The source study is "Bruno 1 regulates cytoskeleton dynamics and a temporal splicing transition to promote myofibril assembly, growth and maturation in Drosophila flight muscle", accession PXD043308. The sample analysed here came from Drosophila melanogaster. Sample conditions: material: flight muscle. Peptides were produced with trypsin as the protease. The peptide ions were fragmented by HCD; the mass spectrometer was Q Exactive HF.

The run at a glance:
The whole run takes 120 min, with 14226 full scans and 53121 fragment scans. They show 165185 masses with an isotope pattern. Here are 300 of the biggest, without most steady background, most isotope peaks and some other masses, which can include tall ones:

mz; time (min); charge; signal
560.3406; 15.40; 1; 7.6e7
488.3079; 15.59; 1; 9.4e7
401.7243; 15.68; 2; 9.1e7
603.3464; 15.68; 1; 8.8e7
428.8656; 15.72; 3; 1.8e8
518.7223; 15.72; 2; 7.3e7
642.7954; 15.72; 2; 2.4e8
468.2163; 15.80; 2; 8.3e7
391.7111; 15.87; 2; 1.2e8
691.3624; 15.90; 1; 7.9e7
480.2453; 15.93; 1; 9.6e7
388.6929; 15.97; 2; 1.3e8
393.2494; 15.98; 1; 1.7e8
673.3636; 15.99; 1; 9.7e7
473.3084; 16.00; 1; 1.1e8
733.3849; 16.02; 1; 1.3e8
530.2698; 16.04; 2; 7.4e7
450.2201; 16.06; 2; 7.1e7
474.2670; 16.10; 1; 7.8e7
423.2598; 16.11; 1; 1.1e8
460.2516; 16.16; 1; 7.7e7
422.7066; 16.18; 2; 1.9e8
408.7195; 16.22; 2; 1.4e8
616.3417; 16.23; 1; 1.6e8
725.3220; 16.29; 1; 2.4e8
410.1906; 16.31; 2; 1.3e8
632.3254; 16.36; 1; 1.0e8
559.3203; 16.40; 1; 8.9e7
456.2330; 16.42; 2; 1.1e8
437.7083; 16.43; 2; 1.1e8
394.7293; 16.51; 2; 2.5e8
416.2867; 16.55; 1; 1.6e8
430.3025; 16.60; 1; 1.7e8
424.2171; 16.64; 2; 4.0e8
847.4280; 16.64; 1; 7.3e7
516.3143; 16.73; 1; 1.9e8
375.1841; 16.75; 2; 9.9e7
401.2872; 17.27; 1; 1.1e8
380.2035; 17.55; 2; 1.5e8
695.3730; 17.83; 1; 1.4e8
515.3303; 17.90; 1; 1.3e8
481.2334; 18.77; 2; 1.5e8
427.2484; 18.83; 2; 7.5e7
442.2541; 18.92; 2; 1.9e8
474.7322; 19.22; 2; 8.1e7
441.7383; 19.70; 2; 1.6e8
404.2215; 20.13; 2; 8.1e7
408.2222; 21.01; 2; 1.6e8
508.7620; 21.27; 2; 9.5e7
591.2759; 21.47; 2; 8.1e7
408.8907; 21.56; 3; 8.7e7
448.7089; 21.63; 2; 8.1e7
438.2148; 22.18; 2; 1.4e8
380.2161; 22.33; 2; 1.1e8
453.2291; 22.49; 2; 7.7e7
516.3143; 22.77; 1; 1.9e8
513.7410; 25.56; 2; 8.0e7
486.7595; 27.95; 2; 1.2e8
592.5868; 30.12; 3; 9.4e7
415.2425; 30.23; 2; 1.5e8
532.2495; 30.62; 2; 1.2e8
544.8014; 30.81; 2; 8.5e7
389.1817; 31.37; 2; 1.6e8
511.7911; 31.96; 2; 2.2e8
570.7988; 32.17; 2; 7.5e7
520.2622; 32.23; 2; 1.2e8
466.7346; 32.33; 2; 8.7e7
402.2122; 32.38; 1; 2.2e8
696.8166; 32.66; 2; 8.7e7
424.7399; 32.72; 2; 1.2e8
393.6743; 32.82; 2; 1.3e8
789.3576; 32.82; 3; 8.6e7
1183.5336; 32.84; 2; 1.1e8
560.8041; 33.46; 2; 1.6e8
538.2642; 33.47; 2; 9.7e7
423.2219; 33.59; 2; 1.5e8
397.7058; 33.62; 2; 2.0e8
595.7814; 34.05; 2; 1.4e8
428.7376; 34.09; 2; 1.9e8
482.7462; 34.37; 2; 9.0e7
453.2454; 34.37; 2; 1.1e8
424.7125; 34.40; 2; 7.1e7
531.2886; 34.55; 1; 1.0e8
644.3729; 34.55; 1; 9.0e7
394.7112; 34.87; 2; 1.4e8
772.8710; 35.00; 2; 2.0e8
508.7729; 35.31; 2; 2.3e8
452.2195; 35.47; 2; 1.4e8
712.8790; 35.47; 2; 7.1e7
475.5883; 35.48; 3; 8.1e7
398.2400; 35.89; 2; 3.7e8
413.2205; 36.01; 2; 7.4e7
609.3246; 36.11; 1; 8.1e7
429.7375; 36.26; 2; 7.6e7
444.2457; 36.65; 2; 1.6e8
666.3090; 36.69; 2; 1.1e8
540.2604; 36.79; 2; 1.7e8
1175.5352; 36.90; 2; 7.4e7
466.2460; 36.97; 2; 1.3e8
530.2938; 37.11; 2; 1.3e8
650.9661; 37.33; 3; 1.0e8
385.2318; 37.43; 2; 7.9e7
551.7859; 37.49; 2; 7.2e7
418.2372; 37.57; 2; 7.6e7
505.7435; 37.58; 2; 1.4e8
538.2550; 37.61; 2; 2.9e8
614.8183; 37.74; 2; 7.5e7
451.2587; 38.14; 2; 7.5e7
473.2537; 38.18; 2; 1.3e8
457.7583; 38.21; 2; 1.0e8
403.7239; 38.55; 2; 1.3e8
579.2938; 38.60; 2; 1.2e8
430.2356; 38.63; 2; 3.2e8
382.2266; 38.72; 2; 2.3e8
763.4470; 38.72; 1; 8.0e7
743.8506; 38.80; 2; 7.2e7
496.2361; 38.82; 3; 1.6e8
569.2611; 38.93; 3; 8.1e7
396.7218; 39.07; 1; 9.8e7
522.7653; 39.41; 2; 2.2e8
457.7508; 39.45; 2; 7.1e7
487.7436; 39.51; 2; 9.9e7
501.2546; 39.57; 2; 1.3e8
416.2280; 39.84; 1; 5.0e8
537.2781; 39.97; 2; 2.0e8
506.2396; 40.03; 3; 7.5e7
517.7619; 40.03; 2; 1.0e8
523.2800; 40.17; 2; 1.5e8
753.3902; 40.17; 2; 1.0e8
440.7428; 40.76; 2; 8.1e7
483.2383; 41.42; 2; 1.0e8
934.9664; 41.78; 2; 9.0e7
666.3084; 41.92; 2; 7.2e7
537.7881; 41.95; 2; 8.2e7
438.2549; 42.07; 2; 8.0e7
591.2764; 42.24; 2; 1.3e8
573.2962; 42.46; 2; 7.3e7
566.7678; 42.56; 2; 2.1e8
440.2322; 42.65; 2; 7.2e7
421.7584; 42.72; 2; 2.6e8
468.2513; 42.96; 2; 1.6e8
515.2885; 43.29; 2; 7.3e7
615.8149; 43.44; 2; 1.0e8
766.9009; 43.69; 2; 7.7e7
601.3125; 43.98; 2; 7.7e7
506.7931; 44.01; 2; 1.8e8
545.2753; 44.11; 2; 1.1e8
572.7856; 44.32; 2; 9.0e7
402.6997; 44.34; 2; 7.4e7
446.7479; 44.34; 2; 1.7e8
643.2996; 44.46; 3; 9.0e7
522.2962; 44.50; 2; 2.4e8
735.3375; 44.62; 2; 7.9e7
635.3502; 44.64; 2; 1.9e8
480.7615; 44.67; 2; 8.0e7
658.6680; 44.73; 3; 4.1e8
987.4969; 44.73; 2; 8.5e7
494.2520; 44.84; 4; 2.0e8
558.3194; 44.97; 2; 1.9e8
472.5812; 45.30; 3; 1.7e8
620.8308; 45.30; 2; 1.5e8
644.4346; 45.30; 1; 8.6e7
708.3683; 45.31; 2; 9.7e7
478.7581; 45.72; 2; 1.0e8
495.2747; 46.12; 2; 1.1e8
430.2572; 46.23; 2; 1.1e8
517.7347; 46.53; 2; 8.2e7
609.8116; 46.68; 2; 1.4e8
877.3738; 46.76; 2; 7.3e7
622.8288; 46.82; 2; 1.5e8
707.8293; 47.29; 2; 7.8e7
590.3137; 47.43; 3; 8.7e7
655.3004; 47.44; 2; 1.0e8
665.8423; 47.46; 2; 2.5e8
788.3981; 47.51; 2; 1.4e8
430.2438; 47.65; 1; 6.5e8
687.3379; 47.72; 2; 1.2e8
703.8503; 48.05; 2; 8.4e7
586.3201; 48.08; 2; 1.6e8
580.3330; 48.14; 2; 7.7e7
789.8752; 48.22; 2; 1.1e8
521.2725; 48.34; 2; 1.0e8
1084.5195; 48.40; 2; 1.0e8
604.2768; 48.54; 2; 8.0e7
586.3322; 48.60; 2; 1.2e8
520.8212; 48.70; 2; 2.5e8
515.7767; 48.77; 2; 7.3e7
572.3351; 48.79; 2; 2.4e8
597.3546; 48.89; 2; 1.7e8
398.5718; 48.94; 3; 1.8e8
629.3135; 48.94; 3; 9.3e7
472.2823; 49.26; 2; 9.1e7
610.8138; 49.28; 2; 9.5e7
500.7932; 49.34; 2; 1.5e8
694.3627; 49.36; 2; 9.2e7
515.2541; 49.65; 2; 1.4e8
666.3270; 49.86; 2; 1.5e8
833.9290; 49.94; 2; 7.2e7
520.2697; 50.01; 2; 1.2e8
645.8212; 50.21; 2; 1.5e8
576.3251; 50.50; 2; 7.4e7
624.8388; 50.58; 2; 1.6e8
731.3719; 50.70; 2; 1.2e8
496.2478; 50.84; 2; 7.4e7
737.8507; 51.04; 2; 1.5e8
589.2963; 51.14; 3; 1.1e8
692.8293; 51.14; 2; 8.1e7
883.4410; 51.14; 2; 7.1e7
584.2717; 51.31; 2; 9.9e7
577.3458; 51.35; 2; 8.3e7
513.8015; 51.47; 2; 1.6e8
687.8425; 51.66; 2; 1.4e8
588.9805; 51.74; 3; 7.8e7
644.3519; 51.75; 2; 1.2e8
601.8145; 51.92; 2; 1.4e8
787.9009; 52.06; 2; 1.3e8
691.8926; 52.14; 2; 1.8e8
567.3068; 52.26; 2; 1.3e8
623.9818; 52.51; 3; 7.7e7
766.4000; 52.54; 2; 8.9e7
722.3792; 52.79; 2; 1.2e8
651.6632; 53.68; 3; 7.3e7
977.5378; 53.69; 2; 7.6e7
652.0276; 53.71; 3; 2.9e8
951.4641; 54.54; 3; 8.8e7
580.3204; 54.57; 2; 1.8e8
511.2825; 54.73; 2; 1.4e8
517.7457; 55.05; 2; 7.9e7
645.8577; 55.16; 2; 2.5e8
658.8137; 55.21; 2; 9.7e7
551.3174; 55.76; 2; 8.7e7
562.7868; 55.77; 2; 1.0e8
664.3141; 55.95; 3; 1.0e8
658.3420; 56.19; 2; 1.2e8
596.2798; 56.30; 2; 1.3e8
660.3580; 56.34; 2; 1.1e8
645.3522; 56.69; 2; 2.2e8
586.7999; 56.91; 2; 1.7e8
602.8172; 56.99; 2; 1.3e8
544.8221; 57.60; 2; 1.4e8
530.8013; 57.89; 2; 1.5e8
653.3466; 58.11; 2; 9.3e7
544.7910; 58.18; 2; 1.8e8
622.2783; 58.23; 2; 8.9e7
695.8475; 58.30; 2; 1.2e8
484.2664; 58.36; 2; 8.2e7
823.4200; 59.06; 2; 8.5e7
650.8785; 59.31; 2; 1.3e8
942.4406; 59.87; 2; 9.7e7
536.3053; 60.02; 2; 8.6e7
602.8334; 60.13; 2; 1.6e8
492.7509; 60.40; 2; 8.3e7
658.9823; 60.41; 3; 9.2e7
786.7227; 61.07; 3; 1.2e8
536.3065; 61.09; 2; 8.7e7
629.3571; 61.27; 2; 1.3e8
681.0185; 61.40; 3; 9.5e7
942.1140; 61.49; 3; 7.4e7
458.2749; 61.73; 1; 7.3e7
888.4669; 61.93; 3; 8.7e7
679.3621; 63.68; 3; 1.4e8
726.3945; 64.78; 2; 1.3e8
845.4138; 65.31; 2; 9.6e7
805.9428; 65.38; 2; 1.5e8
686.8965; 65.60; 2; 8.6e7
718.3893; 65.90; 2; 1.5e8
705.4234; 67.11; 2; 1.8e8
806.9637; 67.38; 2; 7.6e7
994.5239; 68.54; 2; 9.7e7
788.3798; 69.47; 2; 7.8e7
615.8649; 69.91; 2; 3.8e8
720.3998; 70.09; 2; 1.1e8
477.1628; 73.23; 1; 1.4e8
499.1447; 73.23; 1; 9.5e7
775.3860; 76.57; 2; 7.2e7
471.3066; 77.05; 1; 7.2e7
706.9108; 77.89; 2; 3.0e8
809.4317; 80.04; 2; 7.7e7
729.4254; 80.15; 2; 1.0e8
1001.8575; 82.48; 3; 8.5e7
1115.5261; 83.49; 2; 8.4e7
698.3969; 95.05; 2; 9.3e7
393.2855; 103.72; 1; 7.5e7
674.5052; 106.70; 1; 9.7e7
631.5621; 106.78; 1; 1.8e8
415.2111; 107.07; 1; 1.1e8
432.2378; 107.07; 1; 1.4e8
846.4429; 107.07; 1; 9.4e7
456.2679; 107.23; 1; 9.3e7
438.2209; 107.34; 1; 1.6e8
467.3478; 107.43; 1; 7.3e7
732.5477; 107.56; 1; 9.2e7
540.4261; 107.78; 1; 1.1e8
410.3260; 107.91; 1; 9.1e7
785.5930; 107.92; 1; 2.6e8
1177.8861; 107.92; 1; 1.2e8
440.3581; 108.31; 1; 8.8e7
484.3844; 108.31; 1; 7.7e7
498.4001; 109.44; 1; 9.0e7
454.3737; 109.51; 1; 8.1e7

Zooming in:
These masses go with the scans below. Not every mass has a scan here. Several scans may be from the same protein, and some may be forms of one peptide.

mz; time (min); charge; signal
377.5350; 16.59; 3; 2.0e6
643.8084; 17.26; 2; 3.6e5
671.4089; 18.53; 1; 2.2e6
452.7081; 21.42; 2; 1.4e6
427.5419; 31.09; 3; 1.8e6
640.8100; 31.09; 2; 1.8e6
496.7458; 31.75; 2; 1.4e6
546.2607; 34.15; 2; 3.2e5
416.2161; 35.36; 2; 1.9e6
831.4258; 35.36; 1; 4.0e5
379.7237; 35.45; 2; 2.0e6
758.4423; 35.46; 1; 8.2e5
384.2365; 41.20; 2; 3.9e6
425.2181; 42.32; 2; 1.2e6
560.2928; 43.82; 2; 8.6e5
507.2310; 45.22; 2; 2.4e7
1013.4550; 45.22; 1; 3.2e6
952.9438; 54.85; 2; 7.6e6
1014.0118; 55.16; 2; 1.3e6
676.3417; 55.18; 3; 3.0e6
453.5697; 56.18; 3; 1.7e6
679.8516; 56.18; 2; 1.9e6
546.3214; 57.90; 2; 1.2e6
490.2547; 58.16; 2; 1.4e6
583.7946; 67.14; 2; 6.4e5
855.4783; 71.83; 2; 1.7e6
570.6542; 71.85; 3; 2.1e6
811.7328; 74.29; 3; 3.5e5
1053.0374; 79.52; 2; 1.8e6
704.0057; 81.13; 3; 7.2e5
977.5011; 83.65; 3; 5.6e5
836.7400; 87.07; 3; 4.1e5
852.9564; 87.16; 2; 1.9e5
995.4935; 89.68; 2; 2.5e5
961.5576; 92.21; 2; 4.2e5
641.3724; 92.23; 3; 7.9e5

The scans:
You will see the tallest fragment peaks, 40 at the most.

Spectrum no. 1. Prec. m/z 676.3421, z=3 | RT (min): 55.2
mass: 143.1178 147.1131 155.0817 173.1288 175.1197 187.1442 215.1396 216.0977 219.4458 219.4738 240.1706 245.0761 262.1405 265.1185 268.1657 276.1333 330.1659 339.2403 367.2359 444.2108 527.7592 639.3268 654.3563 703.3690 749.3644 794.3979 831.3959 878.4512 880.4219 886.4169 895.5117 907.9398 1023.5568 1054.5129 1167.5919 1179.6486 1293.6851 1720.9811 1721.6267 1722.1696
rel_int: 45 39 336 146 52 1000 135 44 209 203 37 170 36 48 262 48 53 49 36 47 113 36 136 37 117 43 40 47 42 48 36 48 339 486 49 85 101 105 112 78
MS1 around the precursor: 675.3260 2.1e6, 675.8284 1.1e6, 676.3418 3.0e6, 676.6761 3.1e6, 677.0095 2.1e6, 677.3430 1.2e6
Potential peptides:
  TIDEFQNGVGAQLHEQLK - probable, 90%
Fragment assignments: 147.1131 (y(1)+), 187.1442 (a(2)+), 215.1396 (b(2)+), 330.1659 (b(3)+), 654.3563 (y(5)+), 1023.5568 (y(9)+), 1179.6486 (y(11)+), 1293.6851 (y(12)+)
Likely interfering peptide: PGIVYDSQLPAHMQSIDR (3+, m/z 676.34): 155.0817 (b(2)+), 175.1197 (y(1)+), 268.1657 (b(3)+), 367.2359 (b(4)+), 749.3644 (y(6)+), 886.4169 (y(7)+), 1054.5129 (y(9)+), 1167.5919 (y(10)+)

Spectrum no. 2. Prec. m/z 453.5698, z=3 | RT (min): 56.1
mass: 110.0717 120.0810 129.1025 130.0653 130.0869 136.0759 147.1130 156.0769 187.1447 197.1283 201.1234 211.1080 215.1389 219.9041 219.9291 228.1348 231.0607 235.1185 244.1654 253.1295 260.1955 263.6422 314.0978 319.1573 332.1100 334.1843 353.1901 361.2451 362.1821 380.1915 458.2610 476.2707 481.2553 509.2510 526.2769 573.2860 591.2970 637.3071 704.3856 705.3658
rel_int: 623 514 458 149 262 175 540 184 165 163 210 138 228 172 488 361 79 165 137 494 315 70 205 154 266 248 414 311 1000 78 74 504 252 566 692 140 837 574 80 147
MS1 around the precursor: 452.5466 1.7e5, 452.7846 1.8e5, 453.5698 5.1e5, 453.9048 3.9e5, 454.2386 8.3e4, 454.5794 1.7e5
Potential peptides:
  ELHFQLDDTLK - secure, 99%
Fragment assignments: 110.0717 (imm(H)), 120.0810 (imm(F)), 129.1025 (y(1)-H2O+), 130.0869 (y(1)-NH3+), 147.1130 (y(1)+), 215.1389 (a(2)+), 231.0607 (internal DD), 260.1955 (y(2)+), 314.0978 (internal DDT-H2O), 319.1573 (b(5)-H2O++), 332.1100 (internal DDT), 361.2451 (y(3)+), 362.1821 (b(3)-H2O+), 380.1915 (b(3)+), 458.2610 (y(4)-H2O+), 476.2707 (y(4)+), 481.2553 (y(8)-H2O++), 509.2510 (b(4)-H2O+), 526.2769 (internal LHFQ), 573.2860 (y(5)-H2O+), 591.2970 (y(5)+), 637.3071 (b(5)-H2O+), 704.3856 (y(6)+)

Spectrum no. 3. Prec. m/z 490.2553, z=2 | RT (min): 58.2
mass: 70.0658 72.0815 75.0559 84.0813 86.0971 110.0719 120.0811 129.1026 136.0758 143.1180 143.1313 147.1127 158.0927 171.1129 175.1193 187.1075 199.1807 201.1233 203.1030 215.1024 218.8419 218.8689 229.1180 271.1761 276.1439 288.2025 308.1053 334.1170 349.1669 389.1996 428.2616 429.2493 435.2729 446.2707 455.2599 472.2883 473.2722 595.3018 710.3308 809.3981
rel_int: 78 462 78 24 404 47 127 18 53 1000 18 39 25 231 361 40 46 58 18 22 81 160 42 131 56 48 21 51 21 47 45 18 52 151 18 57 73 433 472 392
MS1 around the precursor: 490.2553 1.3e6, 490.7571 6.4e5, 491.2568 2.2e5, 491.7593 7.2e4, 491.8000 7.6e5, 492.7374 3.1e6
Potential peptides:
  GIVDC[Carbamidomethyl]FIR - secure, 99%
Fragment assignments: 72.0815 (imm(V)), 86.0971 (imm(L/I)), 120.0811 (imm(F)), 143.1180 (a(2)+), 158.0927 (y(1)-NH3+), 171.1129 (b(2)+), 175.1193 (y(1)+), 187.1075 (internal VD-CO), 215.1024 (internal VD), 271.1761 (y(2)-NH3+), 288.2025 (y(2)+), 308.1053 (internal C[Carbamidomethyl]F), 435.2729 (y(3)+), 595.3018 (y(4)+), 710.3308 (y(5)+), 809.3981 (y(6)+)

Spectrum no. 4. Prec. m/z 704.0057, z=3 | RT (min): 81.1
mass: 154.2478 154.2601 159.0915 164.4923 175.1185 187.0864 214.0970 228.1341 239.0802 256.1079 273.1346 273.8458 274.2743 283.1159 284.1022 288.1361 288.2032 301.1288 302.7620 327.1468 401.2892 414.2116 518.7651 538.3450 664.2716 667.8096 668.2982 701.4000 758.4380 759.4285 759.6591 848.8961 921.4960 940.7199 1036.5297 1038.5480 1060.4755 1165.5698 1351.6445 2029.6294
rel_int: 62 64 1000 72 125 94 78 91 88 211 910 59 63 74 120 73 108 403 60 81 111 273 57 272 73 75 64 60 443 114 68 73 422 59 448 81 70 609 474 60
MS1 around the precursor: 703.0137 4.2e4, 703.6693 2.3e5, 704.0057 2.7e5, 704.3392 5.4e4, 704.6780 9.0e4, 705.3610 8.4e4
Potential peptides:
  NWLGTWWEDYGYHLIR picked at isotope +1 - secure, 99%
Fragment assignments: 159.0915 (imm(W)), 175.1185 (y(1)+), 273.1346 (a(2)+), 283.1159 (b(2)-H2O+), 284.1022 (b(2)-NH3+), 288.1361 (internal TW), 288.2032 (y(2)+), 301.1288 (b(2)+), 401.2892 (y(3)+), 414.2116 (b(3)+), 518.7651 (y(8)++), 538.3450 (y(4)+), 667.8096 (y(10)-NH3++), 701.4000 (y(5)+), 758.4380 (y(6)+), 921.4960 (y(7)+), 1036.5297 (y(8)+), 1165.5698 (y(9)+), 1351.6445 (y(10)+)

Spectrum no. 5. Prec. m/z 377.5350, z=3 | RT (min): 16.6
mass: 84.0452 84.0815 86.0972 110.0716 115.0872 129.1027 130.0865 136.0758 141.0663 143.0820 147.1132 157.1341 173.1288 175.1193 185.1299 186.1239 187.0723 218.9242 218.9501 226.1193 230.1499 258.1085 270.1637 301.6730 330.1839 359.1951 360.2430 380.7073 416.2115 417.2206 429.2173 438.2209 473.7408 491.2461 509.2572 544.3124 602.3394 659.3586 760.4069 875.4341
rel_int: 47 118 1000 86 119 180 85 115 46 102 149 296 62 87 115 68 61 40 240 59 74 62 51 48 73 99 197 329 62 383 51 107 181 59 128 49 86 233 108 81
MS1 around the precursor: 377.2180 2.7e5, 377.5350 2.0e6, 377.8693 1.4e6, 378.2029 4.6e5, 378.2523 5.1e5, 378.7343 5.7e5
Potential peptides:
  LAADTGK[Carbamidomethyl]GGQR - favoured, 75%
Fragment assignments: 84.0452 (imm(Q-NH3)), 86.0972 (imm(L/I)), 115.0872 (internal AA-CO), 143.0820 (internal AA), 157.1341 (a(2)+), 175.1193 (y(1)+), 185.1299 (b(2)+), 187.0723 (internal AD), 258.1085 (internal AAD), 301.6730 (y(5)++), 330.1839 (y(6)++), 380.7073 (y(7)++), 417.2206 (y(4)+), 429.2173 (y(8)-H2O++), 438.2209 (y(8)++), 473.7408 (y(9)++), 509.2572 (y(10)++), 602.3394 (y(5)+), 659.3586 (y(6)+), 760.4069 (y(7)+), 875.4341 (y(8)+)

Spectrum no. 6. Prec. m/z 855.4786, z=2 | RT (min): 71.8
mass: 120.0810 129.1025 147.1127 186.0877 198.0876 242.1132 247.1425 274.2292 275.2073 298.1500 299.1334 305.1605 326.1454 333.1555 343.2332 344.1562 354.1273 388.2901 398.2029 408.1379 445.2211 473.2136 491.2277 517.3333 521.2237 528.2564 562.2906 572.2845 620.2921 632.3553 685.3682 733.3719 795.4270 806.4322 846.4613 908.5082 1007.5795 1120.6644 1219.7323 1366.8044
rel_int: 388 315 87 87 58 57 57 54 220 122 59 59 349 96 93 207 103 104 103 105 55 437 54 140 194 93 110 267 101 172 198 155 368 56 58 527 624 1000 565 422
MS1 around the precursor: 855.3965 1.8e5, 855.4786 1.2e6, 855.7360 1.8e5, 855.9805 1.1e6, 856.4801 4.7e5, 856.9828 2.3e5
Potential peptides:
  GTGGAFVLVLYDEIKK - secure, 99%
Fragment assignments: 120.0810 (imm(F)), 129.1025 (y(1)-H2O+), 147.1127 (y(1)+), 186.0877 (internal GGA), 198.0876 (b(3)-H2O+), 247.1425 (internal FV), 275.2073 (y(2)+), 326.1454 (b(5)-H2O+), 333.1555 (internal GGAF), 344.1562 (b(5)+), 388.2901 (y(3)+), 408.1379 (internal YDE), 473.2136 (b(6)-H2O+), 491.2277 (b(6)+), 517.3333 (y(4)+), 521.2237 (internal LYDE), 572.2845 (b(7)-H2O+), 632.3553 (y(5)+), 685.3682 (b(8)-H2O+), 795.4270 (y(6)+), 846.4613 (parent-H2O++), 908.5082 (y(7)+), 1007.5795 (y(8)+), 1120.6644 (y(9)+), 1219.7323 (y(10)+), 1366.8044 (y(11)+)

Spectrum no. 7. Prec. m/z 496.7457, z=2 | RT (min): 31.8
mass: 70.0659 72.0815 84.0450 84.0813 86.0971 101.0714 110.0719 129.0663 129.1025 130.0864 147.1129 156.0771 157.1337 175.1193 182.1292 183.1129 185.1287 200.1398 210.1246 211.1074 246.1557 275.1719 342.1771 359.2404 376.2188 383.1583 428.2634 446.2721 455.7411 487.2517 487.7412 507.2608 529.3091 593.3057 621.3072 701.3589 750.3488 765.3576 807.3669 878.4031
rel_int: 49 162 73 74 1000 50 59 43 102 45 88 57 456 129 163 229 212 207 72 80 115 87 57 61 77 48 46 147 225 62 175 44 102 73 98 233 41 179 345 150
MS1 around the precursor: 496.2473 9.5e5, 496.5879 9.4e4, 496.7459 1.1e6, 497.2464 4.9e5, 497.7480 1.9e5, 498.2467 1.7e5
Potential peptides:
  QVGDM[Oxidation]SLAR - secure, 99%
Fragment assignments: 72.0815 (imm(V)), 84.0450 (imm(Q-NH3)), 86.0971 (imm(L/I)), 101.0714 (a(1)+), 157.1337 (internal LA-CO), 175.1193 (y(1)+), 185.1287 (internal LA), 200.1398 (a(2)+), 210.1246 (b(2)-H2O+), 211.1074 (b(2)-NH3+), 246.1557 (y(2)+), 359.2404 (y(3)+), 383.1583 (b(4)-NH3+), 428.2634 (y(4)-H2O+), 446.2721 (y(4)+), 487.7412 (parent-H2O++), 529.3091 (y(5)-CH4SO+), 593.3057 (y(5)+), 701.3589 (y(7)-CH4SO+), 765.3576 (y(7)+)

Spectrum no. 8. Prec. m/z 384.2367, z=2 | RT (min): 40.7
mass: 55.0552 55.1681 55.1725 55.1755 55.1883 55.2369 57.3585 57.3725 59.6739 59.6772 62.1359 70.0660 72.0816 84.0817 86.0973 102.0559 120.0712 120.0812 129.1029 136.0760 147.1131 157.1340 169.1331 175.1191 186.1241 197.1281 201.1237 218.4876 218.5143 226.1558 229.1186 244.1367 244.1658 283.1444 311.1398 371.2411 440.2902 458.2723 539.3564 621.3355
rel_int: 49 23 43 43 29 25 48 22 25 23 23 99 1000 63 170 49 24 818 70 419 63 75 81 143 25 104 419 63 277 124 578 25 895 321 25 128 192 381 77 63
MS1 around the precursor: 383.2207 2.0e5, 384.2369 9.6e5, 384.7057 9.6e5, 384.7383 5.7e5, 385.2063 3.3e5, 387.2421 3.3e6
Potential peptides:
  VEVPVPK - uncertain, 60%
Fragment assignments: 70.0660 (imm(P)), 72.0816 (imm(V)), 84.0817 (imm(K-NH3)), 102.0559 (imm(E)), 129.1029 (y(1)-H2O+), 147.1131 (y(1)+), 169.1331 (internal VP-CO), 197.1281 (internal VP), 201.1237 (a(2)+), 226.1558 (y(2)-H2O+), 229.1186 (b(2)+), 244.1658 (y(2)+), 440.2902 (y(4)+), 539.3564 (y(5)+)

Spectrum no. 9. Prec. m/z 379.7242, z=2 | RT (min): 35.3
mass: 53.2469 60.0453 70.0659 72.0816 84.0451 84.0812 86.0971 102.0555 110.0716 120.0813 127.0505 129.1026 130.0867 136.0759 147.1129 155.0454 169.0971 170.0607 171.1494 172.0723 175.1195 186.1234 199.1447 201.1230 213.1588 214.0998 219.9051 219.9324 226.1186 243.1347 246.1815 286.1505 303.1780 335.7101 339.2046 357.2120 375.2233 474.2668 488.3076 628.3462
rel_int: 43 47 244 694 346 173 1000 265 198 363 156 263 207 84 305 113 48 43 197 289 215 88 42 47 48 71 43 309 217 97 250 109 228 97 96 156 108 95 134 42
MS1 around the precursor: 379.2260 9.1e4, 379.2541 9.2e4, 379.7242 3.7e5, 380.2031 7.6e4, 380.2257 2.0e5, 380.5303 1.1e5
Potential peptides:
  GNVLEVK - secure, 99%
Fragment assignments: 72.0816 (imm(V)), 84.0451 (imm(E-H2O)), 84.0812 (imm(K-NH3)), 86.0971 (imm(L/I)), 102.0555 (imm(E)), 129.1026 (y(1)-H2O+), 130.0867 (y(1)-NH3+), 147.1129 (y(1)+), 155.0454 (b(2)-NH3+), 172.0723 (b(2)+), 213.1588 (internal VL), 243.1347 (internal LE), 246.1815 (y(2)+), 357.2120 (y(3)-H2O+), 375.2233 (y(3)+), 488.3076 (y(4)+)

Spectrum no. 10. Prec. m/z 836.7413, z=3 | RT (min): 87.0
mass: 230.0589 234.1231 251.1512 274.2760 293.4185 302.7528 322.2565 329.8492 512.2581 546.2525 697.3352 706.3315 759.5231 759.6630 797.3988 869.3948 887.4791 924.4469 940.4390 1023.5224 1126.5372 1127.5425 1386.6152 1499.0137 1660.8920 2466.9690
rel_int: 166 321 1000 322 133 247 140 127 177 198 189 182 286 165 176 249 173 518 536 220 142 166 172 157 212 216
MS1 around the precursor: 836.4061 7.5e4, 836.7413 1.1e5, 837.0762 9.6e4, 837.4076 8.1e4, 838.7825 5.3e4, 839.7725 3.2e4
Potential peptides:
  LHPDSFVQVVMQWAYYQMHK picked at isotope +1 - probable, 90%
Fragment assignments: 251.1512 (b(2)+), 512.2581 (b(9)++), 546.2525 (internal PDSFV), 697.3352 (b(6)+), 706.3315 (y(5)+), 869.3948 (y(6)+), 924.4469 (b(8)+), 940.4390 (y(7)+), 1023.5224 (b(9)+)

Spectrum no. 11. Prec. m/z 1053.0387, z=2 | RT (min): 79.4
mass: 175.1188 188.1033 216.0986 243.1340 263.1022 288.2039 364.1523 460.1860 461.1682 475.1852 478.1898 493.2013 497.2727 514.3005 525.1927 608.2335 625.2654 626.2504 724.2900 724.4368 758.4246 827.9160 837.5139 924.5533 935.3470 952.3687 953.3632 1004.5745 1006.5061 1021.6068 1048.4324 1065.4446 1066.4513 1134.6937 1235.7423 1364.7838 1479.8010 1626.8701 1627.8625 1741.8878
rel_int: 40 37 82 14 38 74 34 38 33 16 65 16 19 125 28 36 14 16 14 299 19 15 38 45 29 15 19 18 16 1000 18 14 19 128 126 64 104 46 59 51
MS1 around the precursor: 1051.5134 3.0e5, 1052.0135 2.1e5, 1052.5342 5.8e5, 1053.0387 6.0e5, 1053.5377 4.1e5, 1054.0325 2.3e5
Potential peptides:
  NTFDFDETLPSLPLPELR picked at isotope +1 - secure, 99%
Fragment assignments: 175.1188 (y(1)+), 188.1033 (a(2)+), 216.0986 (b(2)+), 243.1340 (internal EL), 263.1022 (internal FD), 288.2039 (y(2)+), 364.1523 (internal TFD), 460.1860 (b(4)-H2O+), 461.1682 (b(4)-NH3+), 478.1898 (b(4)+), 497.2727 (y(4)-NH3+), 514.3005 (y(4)+), 608.2335 (b(5)-NH3+), 625.2654 (b(5)+), 724.4368 (y(6)+), 837.5139 (y(7)+), 924.5533 (y(8)+), 952.3687 (b(8)-H2O+), 953.3632 (b(8)-NH3+), 1004.5745 (y(9)-NH3+), 1021.6068 (y(9)+), 1065.4446 (b(9)-H2O+), 1066.4513 (b(9)-NH3+), 1134.6937 (y(10)+), 1235.7423 (y(11)+), 1364.7838 (y(12)+), 1479.8010 (y(13)+), 1626.8701 (y(14)+), 1627.8625 (y(14)+ M+1), 1741.8878 (y(15)+)

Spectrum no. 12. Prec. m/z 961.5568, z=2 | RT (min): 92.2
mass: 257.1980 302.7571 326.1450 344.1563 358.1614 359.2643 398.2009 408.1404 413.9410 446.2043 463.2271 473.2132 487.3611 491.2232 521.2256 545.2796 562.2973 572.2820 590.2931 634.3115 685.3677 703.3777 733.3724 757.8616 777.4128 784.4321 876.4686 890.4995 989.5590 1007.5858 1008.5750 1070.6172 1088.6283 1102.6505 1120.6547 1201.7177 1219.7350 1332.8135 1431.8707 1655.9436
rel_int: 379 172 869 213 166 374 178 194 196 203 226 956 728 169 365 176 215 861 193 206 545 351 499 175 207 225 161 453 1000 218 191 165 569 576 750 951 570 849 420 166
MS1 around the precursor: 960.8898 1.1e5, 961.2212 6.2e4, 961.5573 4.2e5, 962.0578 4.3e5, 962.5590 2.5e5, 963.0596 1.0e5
Relative to scan 6, this peptide measures about 212.16 Da heavier. The peaks in common include that scan's b(5)+ and b(6)+. Moved by the same mass: that scan's y(1)+ to 359.2643 (y(3)+ here), y(2)+ to 487.3611 (y(4)+ here), y(6)+ to 1007.5858 (y(8)+ here), y(7)+ to 1120.6547 (y(9)+ here), y(8)+ to 1219.7350 (y(10)+ here).
Potential peptides:
  GTGGAFVLVLYDEIKKVL - probable, 90%
Fragment assignments: 257.1980 (internal KK), 326.1450 (b(5)-H2O+), 344.1563 (b(5)+), 358.1614 (internal DEI), 359.2643 (y(3)+), 408.1404 (internal YDE), 463.2271 (a(6)+), 473.2132 (b(6)-H2O+), 487.3611 (y(4)+), 491.2232 (b(6)+), 521.2256 (internal LYDE), 562.2973 (a(7)+), 572.2820 (b(7)-H2O+), 590.2931 (b(7)+), 685.3677 (b(8)-H2O+), 703.3777 (b(8)+), 784.4321 (b(9)-H2O+), 989.5590 (y(8)-H2O+), 1007.5858 (y(8)+), 1102.6505 (y(9)-H2O+), 1120.6547 (y(9)+), 1201.7177 (y(10)-H2O+), 1219.7350 (y(10)+), 1332.8135 (y(11)+), 1431.8707 (y(12)+)

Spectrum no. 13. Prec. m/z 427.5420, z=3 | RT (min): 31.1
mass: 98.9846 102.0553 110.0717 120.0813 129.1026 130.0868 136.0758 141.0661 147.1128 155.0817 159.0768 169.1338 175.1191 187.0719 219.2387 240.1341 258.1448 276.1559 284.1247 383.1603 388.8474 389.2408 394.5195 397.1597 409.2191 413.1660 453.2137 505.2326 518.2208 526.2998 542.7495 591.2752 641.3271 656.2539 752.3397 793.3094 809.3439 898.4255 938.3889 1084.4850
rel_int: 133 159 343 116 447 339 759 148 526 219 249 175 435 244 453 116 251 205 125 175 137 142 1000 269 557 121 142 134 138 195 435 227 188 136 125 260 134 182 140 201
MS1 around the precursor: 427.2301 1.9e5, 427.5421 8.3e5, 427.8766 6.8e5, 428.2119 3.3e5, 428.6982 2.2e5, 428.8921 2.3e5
Potential peptides:
  VPGEEQDHIEK - secure, 99%
Fragment assignments: 102.0553 (imm(E)), 110.0717 (imm(H)), 129.1026 (y(1)-H2O+), 130.0868 (y(1)-NH3+), 147.1128 (y(1)+), 169.1338 (a(2)+), 258.1448 (y(2)-H2O+), 276.1559 (y(2)+), 284.1247 (internal PGE), 389.2408 (y(3)+), 394.5195 (y(10)+++), 413.1660 (internal PGEE), 505.2326 (y(8)-H2O++), 526.2998 (y(4)+), 542.7495 (y(9)++), 591.2752 (y(10)++), 641.3271 (y(5)+), 656.2539 (internal PGEEQD), 898.4255 (y(7)+), 1084.4850 (y(9)+)

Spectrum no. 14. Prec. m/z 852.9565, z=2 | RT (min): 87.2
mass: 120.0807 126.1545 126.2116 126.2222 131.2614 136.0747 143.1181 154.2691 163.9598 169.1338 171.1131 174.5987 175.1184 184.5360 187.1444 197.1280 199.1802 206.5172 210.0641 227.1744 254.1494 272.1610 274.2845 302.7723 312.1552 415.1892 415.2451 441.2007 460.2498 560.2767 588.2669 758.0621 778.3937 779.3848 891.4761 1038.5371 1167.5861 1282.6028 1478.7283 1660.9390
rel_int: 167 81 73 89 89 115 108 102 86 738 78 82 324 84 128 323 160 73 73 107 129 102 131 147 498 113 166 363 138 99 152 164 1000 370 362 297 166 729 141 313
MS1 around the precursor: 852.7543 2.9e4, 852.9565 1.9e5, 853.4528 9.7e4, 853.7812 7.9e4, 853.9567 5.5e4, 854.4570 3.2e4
Potential peptides:
  LIPVDEFLPLMFDR - secure, 99%
Fragment assignments: 120.0807 (imm(F)), 175.1184 (y(1)+), 199.1802 (a(2)+), 227.1744 (b(2)+), 312.1552 (internal PVD), 588.2669 (internal PVDEF), 778.3937 (y(6)+), 891.4761 (y(7)+), 1038.5371 (y(8)+), 1167.5861 (y(9)+), 1282.6028 (y(10)+), 1478.7283 (y(12)+)

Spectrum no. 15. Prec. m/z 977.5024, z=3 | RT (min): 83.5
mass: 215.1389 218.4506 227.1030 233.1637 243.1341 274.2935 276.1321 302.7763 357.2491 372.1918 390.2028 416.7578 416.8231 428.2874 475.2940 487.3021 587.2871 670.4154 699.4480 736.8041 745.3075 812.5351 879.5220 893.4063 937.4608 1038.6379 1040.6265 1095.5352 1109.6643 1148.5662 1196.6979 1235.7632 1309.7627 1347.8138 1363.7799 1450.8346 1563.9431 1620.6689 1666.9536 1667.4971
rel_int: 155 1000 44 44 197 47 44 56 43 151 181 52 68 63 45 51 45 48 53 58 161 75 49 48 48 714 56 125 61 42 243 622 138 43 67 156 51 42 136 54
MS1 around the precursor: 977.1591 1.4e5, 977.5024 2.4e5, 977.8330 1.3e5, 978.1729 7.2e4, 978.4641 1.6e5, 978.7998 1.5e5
Potential peptides:
  QFIFDC[Carbamidomethyl]VHEDDTILSAPEILVALQR picked at isotope +1 - probable, 90%
Fragment assignments: 276.1321 (b(2)+), 372.1918 (b(3)-NH3+), 487.3021 (y(4)+), 699.4480 (y(6)+), 745.3075 (b(12)-H2O++), 812.5351 (y(7)+), 1038.6379 (y(9)+), 1109.6643 (y(10)+), 1196.6979 (y(11)+), 1309.7627 (y(12)+), 1620.6689 (b(13)+)

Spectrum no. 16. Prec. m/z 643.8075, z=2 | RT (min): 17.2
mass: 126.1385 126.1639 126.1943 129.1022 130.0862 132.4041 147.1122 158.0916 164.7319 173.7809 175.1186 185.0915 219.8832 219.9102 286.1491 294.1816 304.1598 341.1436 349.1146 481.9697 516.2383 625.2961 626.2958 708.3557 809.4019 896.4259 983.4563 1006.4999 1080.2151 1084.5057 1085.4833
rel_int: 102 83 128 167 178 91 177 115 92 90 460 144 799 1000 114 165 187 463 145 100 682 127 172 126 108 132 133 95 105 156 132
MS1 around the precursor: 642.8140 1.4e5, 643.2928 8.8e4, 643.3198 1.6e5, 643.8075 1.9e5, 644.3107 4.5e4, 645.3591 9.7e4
Potential peptides:
  TTTSSTTTTTER - secure, 99%
Fragment assignments: 158.0916 (y(1)-NH3+), 175.1186 (y(1)+), 185.0915 (b(2)-H2O+), 286.1491 (y(2)-H2O+), 304.1598 (y(2)+), 708.3557 (y(6)+), 809.4019 (y(7)+), 896.4259 (y(8)+), 983.4563 (b(10)+), 1084.5057 (y(10)+)

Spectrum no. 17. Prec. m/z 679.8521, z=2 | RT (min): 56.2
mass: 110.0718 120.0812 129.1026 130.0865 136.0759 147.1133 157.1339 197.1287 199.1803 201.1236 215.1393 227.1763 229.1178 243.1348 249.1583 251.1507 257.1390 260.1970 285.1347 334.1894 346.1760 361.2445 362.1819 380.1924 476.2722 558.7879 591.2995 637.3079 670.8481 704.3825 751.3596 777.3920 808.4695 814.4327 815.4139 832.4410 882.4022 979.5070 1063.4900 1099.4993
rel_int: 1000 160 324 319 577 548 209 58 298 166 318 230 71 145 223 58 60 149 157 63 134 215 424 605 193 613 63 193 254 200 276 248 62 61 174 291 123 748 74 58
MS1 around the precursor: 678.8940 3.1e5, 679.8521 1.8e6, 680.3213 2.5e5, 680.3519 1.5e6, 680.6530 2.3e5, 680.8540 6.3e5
Same neutral mass as scan 2, at another charge and at about the same time. Recurring here: that scan's b(3)+, y(1)+, y(2)+, y(3)+, y(4)+, y(5)+ and y(6)+.
Potential peptides:
  ELHFQLDDTLK - secure, 99%
Fragment assignments: 110.0718 (imm(H)), 120.0812 (imm(F)), 129.1026 (y(1)-H2O+), 130.0865 (y(1)-NH3+), 147.1133 (y(1)+), 201.1236 (internal LD-CO), 215.1393 (a(2)+), 229.1178 (internal LD), 243.1348 (b(2)+), 251.1507 (internal LH), 257.1390 (internal HF-CO), 260.1970 (y(2)+), 285.1347 (internal HF), 361.2445 (y(3)+), 362.1819 (b(3)-H2O+), 380.1924 (b(3)+), 476.2722 (y(4)+), 558.7879 (y(9)++), 591.2995 (y(5)+), 637.3079 (b(5)-H2O+), 670.8481 (parent-H2O++), 704.3825 (y(6)+), 814.4327 (y(7)-H2O+), 815.4139 (y(7)-NH3+), 832.4410 (y(7)+), 979.5070 (y(8)+), 1099.4993 (b(9)+)

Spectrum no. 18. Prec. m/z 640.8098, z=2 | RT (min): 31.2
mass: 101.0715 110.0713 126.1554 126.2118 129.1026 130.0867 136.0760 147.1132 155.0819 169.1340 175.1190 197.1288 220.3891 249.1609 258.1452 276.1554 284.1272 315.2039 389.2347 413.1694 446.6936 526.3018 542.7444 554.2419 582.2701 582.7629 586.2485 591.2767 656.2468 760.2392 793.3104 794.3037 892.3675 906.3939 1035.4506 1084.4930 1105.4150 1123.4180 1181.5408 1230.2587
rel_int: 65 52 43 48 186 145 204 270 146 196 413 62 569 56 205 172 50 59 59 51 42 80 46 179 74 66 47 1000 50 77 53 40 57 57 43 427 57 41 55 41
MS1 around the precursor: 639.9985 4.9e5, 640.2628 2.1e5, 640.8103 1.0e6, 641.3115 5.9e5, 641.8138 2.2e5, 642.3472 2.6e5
Same neutral mass as scan 13, at another charge and at about the same time. Recurring here: scan 13's y(1)+, y(2)+, y(3)+, y(4)+, y(9)+, y(9)++ and y(10)++.
Potential peptides:
  VPGEEQDHIEK - secure, 99%
Fragment assignments: 101.0715 (imm(Q)), 110.0713 (imm(H)), 129.1026 (y(1)-H2O+), 130.0867 (y(1)-NH3+), 147.1132 (y(1)+), 155.0819 (internal PG), 169.1340 (a(2)+), 197.1288 (b(2)+), 258.1452 (y(2)-H2O+), 276.1554 (y(2)+), 389.2347 (y(3)+), 413.1694 (internal PGEE), 446.6936 (b(8)++), 526.3018 (y(4)+), 542.7444 (y(9)++), 582.2701 (y(10)-H2O++), 582.7629 (y(10)-NH3++), 591.2767 (y(10)++), 892.3675 (b(8)+), 1084.4930 (y(9)+), 1181.5408 (y(10)+)

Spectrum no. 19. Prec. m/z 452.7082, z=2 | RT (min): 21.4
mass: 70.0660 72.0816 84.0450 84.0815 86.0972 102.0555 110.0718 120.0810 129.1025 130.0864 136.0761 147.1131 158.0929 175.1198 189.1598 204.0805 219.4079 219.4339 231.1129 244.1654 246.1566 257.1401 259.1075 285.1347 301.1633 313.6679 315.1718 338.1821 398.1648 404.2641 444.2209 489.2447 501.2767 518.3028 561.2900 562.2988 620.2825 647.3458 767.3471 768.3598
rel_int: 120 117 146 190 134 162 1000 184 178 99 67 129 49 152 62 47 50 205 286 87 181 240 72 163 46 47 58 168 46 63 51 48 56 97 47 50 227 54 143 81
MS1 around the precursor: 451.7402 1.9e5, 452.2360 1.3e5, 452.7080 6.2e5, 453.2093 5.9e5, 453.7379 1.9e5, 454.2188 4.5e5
Potential peptides:
  HFMNEAR - secure, 99%
Fragment assignments: 84.0450 (imm(E-H2O)), 102.0555 (imm(E)), 110.0718 (imm(H)), 120.0810 (imm(F)), 158.0929 (y(1)-NH3+), 175.1198 (y(1)+), 246.1566 (y(2)+), 257.1401 (a(2)+), 285.1347 (b(2)+), 398.1648 (b(3)-H2O+), 489.2447 (y(4)+), 620.2825 (y(5)+), 767.3471 (y(6)+)

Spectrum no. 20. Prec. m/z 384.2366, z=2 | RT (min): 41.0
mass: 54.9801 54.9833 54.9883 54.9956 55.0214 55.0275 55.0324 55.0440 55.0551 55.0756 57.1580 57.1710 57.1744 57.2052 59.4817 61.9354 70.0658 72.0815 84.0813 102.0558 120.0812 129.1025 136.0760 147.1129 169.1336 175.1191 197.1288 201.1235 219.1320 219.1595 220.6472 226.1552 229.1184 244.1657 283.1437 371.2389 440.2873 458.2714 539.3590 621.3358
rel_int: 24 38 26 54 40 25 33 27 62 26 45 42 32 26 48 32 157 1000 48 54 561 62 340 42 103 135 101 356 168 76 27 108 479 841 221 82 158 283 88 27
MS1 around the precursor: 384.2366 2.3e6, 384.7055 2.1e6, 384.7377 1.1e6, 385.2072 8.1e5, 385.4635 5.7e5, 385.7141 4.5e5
Potential peptides:
  VEVPVPK - uncertain, 60%
Fragment assignments: 70.0658 (imm(P)), 72.0815 (imm(V)), 84.0813 (imm(K-NH3)), 102.0558 (imm(E)), 129.1025 (y(1)-H2O+), 147.1129 (y(1)+), 169.1336 (internal VP-CO), 197.1288 (internal VP), 201.1235 (a(2)+), 220.6472 (y(4)++), 226.1552 (y(2)-H2O+), 229.1184 (b(2)+), 244.1657 (y(2)+), 440.2873 (y(4)+), 539.3590 (y(5)+)

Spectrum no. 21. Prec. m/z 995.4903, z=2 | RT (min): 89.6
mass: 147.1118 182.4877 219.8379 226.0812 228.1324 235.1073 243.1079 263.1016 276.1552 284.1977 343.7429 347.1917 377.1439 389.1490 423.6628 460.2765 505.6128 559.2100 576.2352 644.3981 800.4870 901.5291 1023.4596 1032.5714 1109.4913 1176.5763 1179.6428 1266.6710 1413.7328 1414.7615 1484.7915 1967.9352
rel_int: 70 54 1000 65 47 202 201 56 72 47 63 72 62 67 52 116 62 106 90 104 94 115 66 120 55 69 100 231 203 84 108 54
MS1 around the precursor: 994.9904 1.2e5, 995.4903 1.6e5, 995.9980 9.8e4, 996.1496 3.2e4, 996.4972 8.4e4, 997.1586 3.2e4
Potential peptides:
  DFNQAFSFMTGVALLAEK picked at isotope +1 - secure, 98%
Fragment assignments: 147.1118 (y(1)+), 228.1324 (internal GVA), 235.1073 (a(2)+), 243.1079 (internal NQ), 263.1016 (b(2)+), 276.1552 (y(2)+), 284.1977 (internal VAL), 347.1917 (y(3)+), 377.1439 (b(3)+), 460.2765 (y(4)+), 559.2100 (b(5)-NH3+), 576.2352 (b(5)+), 644.3981 (y(6)+), 800.4870 (y(8)+), 901.5291 (y(9)+), 1032.5714 (y(10)+), 1179.6428 (y(11)+), 1266.6710 (y(12)+), 1413.7328 (y(13)+), 1484.7915 (y(14)+)

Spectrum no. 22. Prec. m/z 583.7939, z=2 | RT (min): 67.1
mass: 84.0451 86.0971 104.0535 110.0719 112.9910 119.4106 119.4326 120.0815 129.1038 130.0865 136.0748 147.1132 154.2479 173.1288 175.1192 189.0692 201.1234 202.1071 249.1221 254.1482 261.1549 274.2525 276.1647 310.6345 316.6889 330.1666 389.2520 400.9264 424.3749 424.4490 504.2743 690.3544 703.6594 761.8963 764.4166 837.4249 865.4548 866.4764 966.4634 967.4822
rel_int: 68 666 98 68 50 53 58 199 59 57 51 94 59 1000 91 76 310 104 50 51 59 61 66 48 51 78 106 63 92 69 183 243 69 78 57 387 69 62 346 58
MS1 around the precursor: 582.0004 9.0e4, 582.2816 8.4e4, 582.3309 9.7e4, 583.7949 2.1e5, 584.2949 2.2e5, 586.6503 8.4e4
Potential peptides:
  SLEFWDLTR - secure, 99%
Fragment assignments: 84.0451 (imm(E-H2O)), 86.0971 (imm(L/I)), 120.0815 (imm(F)), 173.1288 (a(2)+), 175.1192 (y(1)+), 201.1234 (b(2)+), 276.1647 (y(2)+), 330.1666 (b(3)+), 389.2520 (y(3)+), 504.2743 (y(4)+), 690.3544 (y(5)+), 837.4249 (y(6)+), 966.4634 (y(7)+)

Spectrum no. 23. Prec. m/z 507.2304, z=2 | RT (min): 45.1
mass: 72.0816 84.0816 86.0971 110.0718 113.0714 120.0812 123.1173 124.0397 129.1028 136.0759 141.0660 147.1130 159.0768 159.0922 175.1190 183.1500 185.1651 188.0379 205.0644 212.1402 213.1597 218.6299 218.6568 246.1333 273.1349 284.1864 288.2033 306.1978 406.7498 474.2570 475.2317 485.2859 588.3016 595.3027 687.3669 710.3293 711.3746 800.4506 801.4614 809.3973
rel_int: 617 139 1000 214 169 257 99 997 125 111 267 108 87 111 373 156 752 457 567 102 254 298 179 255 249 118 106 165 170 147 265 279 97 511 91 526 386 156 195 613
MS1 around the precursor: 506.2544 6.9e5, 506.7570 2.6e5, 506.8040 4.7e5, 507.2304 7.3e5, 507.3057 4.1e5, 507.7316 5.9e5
Potential peptides:
  GM[Oxidation]VDC[Carbamidomethyl]FIR - secure, 99%
Fragment assignments: 72.0816 (imm(V)), 86.0971 (imm(L/I)), 120.0812 (imm(F)), 141.0660 (b(2)-CH4SO+), 175.1190 (y(1)+), 205.0644 (b(2)+), 288.2033 (y(2)+), 475.2317 (parent-CH4SO++), 595.3027 (y(4)+), 710.3293 (y(5)+), 809.3973 (y(6)+)

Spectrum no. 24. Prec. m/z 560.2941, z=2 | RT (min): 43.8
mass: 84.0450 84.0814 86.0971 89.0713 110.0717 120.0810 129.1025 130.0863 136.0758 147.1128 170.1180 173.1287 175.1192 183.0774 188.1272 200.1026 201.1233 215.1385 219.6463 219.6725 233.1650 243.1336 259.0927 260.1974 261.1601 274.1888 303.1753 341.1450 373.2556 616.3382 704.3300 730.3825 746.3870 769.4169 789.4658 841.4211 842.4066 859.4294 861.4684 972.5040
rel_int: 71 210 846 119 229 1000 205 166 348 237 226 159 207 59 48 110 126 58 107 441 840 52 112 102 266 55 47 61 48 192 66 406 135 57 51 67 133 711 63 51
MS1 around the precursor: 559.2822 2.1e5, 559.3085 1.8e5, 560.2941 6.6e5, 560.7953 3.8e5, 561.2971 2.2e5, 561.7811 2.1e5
Potential peptides:
  FLENGGEVVR - secure, 99%
Fragment assignments: 84.0450 (imm(E-H2O)), 86.0971 (imm(L/I)), 120.0810 (imm(F)), 175.1192 (y(1)+), 215.1385 (internal LE-CO), 233.1650 (a(2)+), 243.1336 (internal LE), 261.1601 (b(2)+), 274.1888 (y(2)+), 373.2556 (y(3)+), 616.3382 (y(6)+), 730.3825 (y(7)+), 841.4211 (y(8)-H2O+), 842.4066 (y(8)-NH3+), 859.4294 (y(8)+), 972.5040 (y(9)+)

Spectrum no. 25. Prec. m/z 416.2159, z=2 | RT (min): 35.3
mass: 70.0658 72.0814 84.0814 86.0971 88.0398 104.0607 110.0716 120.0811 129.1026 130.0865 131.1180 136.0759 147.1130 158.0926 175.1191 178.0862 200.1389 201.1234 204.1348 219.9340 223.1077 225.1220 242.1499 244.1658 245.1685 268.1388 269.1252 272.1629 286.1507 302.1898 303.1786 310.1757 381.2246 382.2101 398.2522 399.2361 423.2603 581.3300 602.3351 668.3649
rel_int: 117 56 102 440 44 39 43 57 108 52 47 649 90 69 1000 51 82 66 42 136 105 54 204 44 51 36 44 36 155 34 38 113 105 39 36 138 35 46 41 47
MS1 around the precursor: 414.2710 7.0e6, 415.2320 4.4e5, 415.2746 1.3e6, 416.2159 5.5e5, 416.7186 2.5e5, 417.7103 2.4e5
Potential peptides:
  YSSALYK - secure, 99%
Fragment assignments: 84.0814 (imm(K-NH3)), 86.0971 (imm(L/I)), 129.1026 (y(1)-H2O+), 130.0865 (y(1)-NH3+), 136.0759 (imm(Y)), 147.1130 (y(1)+), 223.1077 (a(2)+), 272.1629 (internal SAL), 310.1757 (y(2)+), 423.2603 (y(3)+), 581.3300 (y(5)+), 668.3649 (y(6)+)

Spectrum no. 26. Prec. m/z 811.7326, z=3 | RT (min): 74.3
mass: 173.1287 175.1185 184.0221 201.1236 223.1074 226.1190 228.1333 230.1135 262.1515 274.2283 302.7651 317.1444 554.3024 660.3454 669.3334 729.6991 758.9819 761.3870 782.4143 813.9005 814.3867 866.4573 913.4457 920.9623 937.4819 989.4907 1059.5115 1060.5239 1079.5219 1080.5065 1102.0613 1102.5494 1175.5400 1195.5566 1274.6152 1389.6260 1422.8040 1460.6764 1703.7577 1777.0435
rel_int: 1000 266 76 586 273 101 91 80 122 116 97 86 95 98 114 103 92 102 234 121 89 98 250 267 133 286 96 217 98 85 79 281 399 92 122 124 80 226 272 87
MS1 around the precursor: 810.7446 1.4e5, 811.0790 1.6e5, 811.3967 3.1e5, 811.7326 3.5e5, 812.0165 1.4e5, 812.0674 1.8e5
Potential peptides:
  SIISSAAVNEADVDFMLDEIHR picked at isotope +1 - secure, 99%
Fragment assignments: 173.1287 (a(2)+), 175.1185 (y(1)+), 201.1236 (b(2)+), 230.1135 (internal SAA), 317.1444 (internal SSAA), 554.3024 (y(4)+), 669.3334 (y(5)+), 782.4143 (y(6)+), 913.4457 (y(7)+), 1060.5239 (y(8)+), 1175.5400 (y(9)+), 1274.6152 (y(10)+), 1389.6260 (y(11)+), 1460.6764 (y(12)+), 1703.7577 (y(14)+)

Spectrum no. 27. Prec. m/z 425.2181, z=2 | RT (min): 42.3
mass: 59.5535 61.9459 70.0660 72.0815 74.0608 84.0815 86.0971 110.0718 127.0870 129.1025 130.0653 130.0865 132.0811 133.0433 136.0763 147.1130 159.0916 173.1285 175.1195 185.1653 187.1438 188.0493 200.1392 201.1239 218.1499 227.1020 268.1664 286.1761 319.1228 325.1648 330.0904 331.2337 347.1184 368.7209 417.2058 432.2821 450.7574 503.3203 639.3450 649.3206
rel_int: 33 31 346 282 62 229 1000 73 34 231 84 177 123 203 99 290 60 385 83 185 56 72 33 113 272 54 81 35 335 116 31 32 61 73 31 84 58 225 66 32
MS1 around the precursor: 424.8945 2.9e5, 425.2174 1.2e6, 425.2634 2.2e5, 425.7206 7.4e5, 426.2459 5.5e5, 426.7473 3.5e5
Potential peptides:
  C[Carbamidomethyl]WATIAK - secure, 99%
Fragment assignments: 74.0608 (imm(T)), 84.0815 (imm(K-NH3)), 86.0971 (imm(L/I)), 129.1025 (y(1)-H2O+), 130.0865 (y(1)-NH3+), 133.0433 (a(1)+), 147.1130 (y(1)+), 159.0916 (imm(W)), 200.1392 (y(2)-H2O+), 201.1239 (y(2)-NH3+), 218.1499 (y(2)+), 268.1664 (internal ATI-H2O), 286.1761 (internal ATI), 319.1228 (a(2)+), 331.2337 (y(3)+), 347.1184 (b(2)+), 432.2821 (y(4)+), 503.3203 (y(5)+)

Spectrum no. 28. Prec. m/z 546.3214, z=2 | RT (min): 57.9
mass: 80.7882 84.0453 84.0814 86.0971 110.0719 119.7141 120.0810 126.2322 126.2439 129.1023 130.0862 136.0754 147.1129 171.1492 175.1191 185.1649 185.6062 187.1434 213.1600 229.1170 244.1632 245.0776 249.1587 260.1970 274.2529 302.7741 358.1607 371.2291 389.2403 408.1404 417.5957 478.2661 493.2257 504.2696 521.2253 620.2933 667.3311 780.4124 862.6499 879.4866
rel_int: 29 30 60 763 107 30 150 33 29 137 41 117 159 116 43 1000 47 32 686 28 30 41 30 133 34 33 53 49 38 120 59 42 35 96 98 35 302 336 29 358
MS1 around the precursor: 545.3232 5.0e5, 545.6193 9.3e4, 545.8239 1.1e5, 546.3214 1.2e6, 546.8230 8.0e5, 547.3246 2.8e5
Potential peptides:
  VLVLYDEIK - secure, 99%
Fragment assignments: 84.0453 (imm(E-H2O)), 84.0814 (imm(K-NH3)), 86.0971 (imm(L/I)), 129.1023 (y(1)-H2O+), 130.0862 (y(1)-NH3+), 136.0754 (imm(Y)), 147.1129 (y(1)+), 185.1649 (a(2)+), 213.1600 (b(2)+), 245.0776 (internal DE), 260.1970 (y(2)+), 358.1607 (internal DEI), 371.2291 (y(3)-H2O+), 389.2403 (y(3)+), 408.1404 (internal YDE), 504.2696 (y(4)+), 521.2253 (internal LYDE), 667.3311 (y(5)+), 780.4124 (y(6)+), 879.4866 (y(7)+)

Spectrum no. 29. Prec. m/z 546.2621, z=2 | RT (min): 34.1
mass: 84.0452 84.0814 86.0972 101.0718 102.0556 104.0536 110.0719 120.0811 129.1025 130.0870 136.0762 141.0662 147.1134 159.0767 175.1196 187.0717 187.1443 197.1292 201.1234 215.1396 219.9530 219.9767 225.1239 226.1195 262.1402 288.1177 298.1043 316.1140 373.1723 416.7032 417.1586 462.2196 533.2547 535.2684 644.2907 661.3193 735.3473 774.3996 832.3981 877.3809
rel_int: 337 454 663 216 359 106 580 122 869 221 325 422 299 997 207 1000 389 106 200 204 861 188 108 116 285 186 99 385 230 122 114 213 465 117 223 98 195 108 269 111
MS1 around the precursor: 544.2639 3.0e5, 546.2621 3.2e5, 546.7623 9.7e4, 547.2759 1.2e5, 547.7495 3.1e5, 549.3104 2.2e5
Potential peptides:
  SATPAEISC[Carbamidomethyl]R - secure, 99%
Fragment assignments: 84.0452 (imm(E-H2O)), 86.0972 (imm(L/I)), 102.0556 (imm(E)), 141.0662 (b(2)-H2O+), 159.0767 (b(2)+), 175.1196 (y(1)+), 416.7032 (y(7)++), 535.2684 (y(4)+), 735.3473 (y(6)+), 832.3981 (y(7)+)

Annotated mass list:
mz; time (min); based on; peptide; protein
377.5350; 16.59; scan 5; LAADTGK[Carbamidomethyl]GGQR (uncertain); sesB, if the peptide is right
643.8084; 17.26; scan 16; TTTSSTTTTTER; LBR
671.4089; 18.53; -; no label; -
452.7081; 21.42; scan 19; HFMNEAR; CROT
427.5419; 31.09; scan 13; VPGEEQDHIEK; CROT
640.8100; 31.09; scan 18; VPGEEQDHIEK; CROT
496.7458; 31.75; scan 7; QVGDM[Oxidation]SLAR; CROT
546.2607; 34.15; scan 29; SATPAEISC[Carbamidomethyl]R; LBR
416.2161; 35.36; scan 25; YSSALYK; CROT
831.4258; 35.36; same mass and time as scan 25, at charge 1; YSSALYK; CROT
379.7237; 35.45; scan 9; GNVLEVK; CROT
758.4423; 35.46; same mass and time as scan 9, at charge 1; GNVLEVK; CROT
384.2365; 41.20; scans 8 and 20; VEVPVPK (uncertain); -
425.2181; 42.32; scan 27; C[Carbamidomethyl]WATIAK; sesB
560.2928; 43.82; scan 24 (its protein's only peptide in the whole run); FLENGGEVVR; FI02859p (B5RIJ4) (rests on one peptide)
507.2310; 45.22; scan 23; GM[Oxidation]VDC[Carbamidomethyl]FIR; sesB
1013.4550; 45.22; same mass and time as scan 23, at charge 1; GM[Oxidation]VDC[Carbamidomethyl]FIR; sesB
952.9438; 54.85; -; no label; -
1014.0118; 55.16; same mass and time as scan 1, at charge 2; TIDEFQNGVGAQLHEQLK; CROT
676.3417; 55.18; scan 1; TIDEFQNGVGAQLHEQLK; CROT
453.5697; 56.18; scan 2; ELHFQLDDTLK; CROT
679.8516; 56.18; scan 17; ELHFQLDDTLK; CROT
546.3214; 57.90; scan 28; VLVLYDEIK; sesB
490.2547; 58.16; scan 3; GIVDC[Carbamidomethyl]FIR; a variant or close relative of sesB
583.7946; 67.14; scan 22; SLEFWDLTR; CROT
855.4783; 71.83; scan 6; GTGGAFVLVLYDEIKK; sesB
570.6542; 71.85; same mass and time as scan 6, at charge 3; GTGGAFVLVLYDEIKK; sesB
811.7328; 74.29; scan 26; SIISSAAVNEADVDFMLDEIHR picked at isotope +1; Gad1
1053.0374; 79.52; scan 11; NTFDFDETLPSLPLPELR picked at isotope +1; CROT
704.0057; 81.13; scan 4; NWLGTWWEDYGYHLIR picked at isotope +1; CROT
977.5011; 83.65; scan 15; QFIFDC[Carbamidomethyl]VHEDDTILSAPEILVALQR picked at isotope +1; CROT
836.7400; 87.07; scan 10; LHPDSFVQVVMQWAYYQMHK picked at isotope +1; CROT
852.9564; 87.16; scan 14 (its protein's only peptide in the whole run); LIPVDEFLPLMFDR; CG31915 (rests on one peptide)
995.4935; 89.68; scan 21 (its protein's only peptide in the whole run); DFNQAFSFMTGVALLAEK picked at isotope +1; Pcd (rests on one peptide)
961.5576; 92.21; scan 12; GTGGAFVLVLYDEIKKVL; sesB
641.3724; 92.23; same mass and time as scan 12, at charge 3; GTGGAFVLVLYDEIKKVL; sesB

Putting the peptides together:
- Scans 1, 2, 4, 7, 9, 10, 11, 13, 15, 17, 18, 19, 22 and 25: 12 peptides of Carnitine O-octanoyltransferase, isoform A (CROT, Q9VB02). These scans cover residues 15-32, 57-74, 82-97, 135-143, 159-165, 173-183, 205-229, 362-379, 416-435, 475-483 and 494-500 of its 618 residues.
- Scans 3, 6, 12, 23, 27 and 28: 6 peptides of ADP,ATP carrier protein (sesB, Q26365) or of its close relatives. Scan 5 may belong here too.
- Scans 16 and 29: 2 peptides of Lamin-B receptor (LBR, Q8MLV1). These scans cover residues 185-196 and 291-300 of its 741 residues.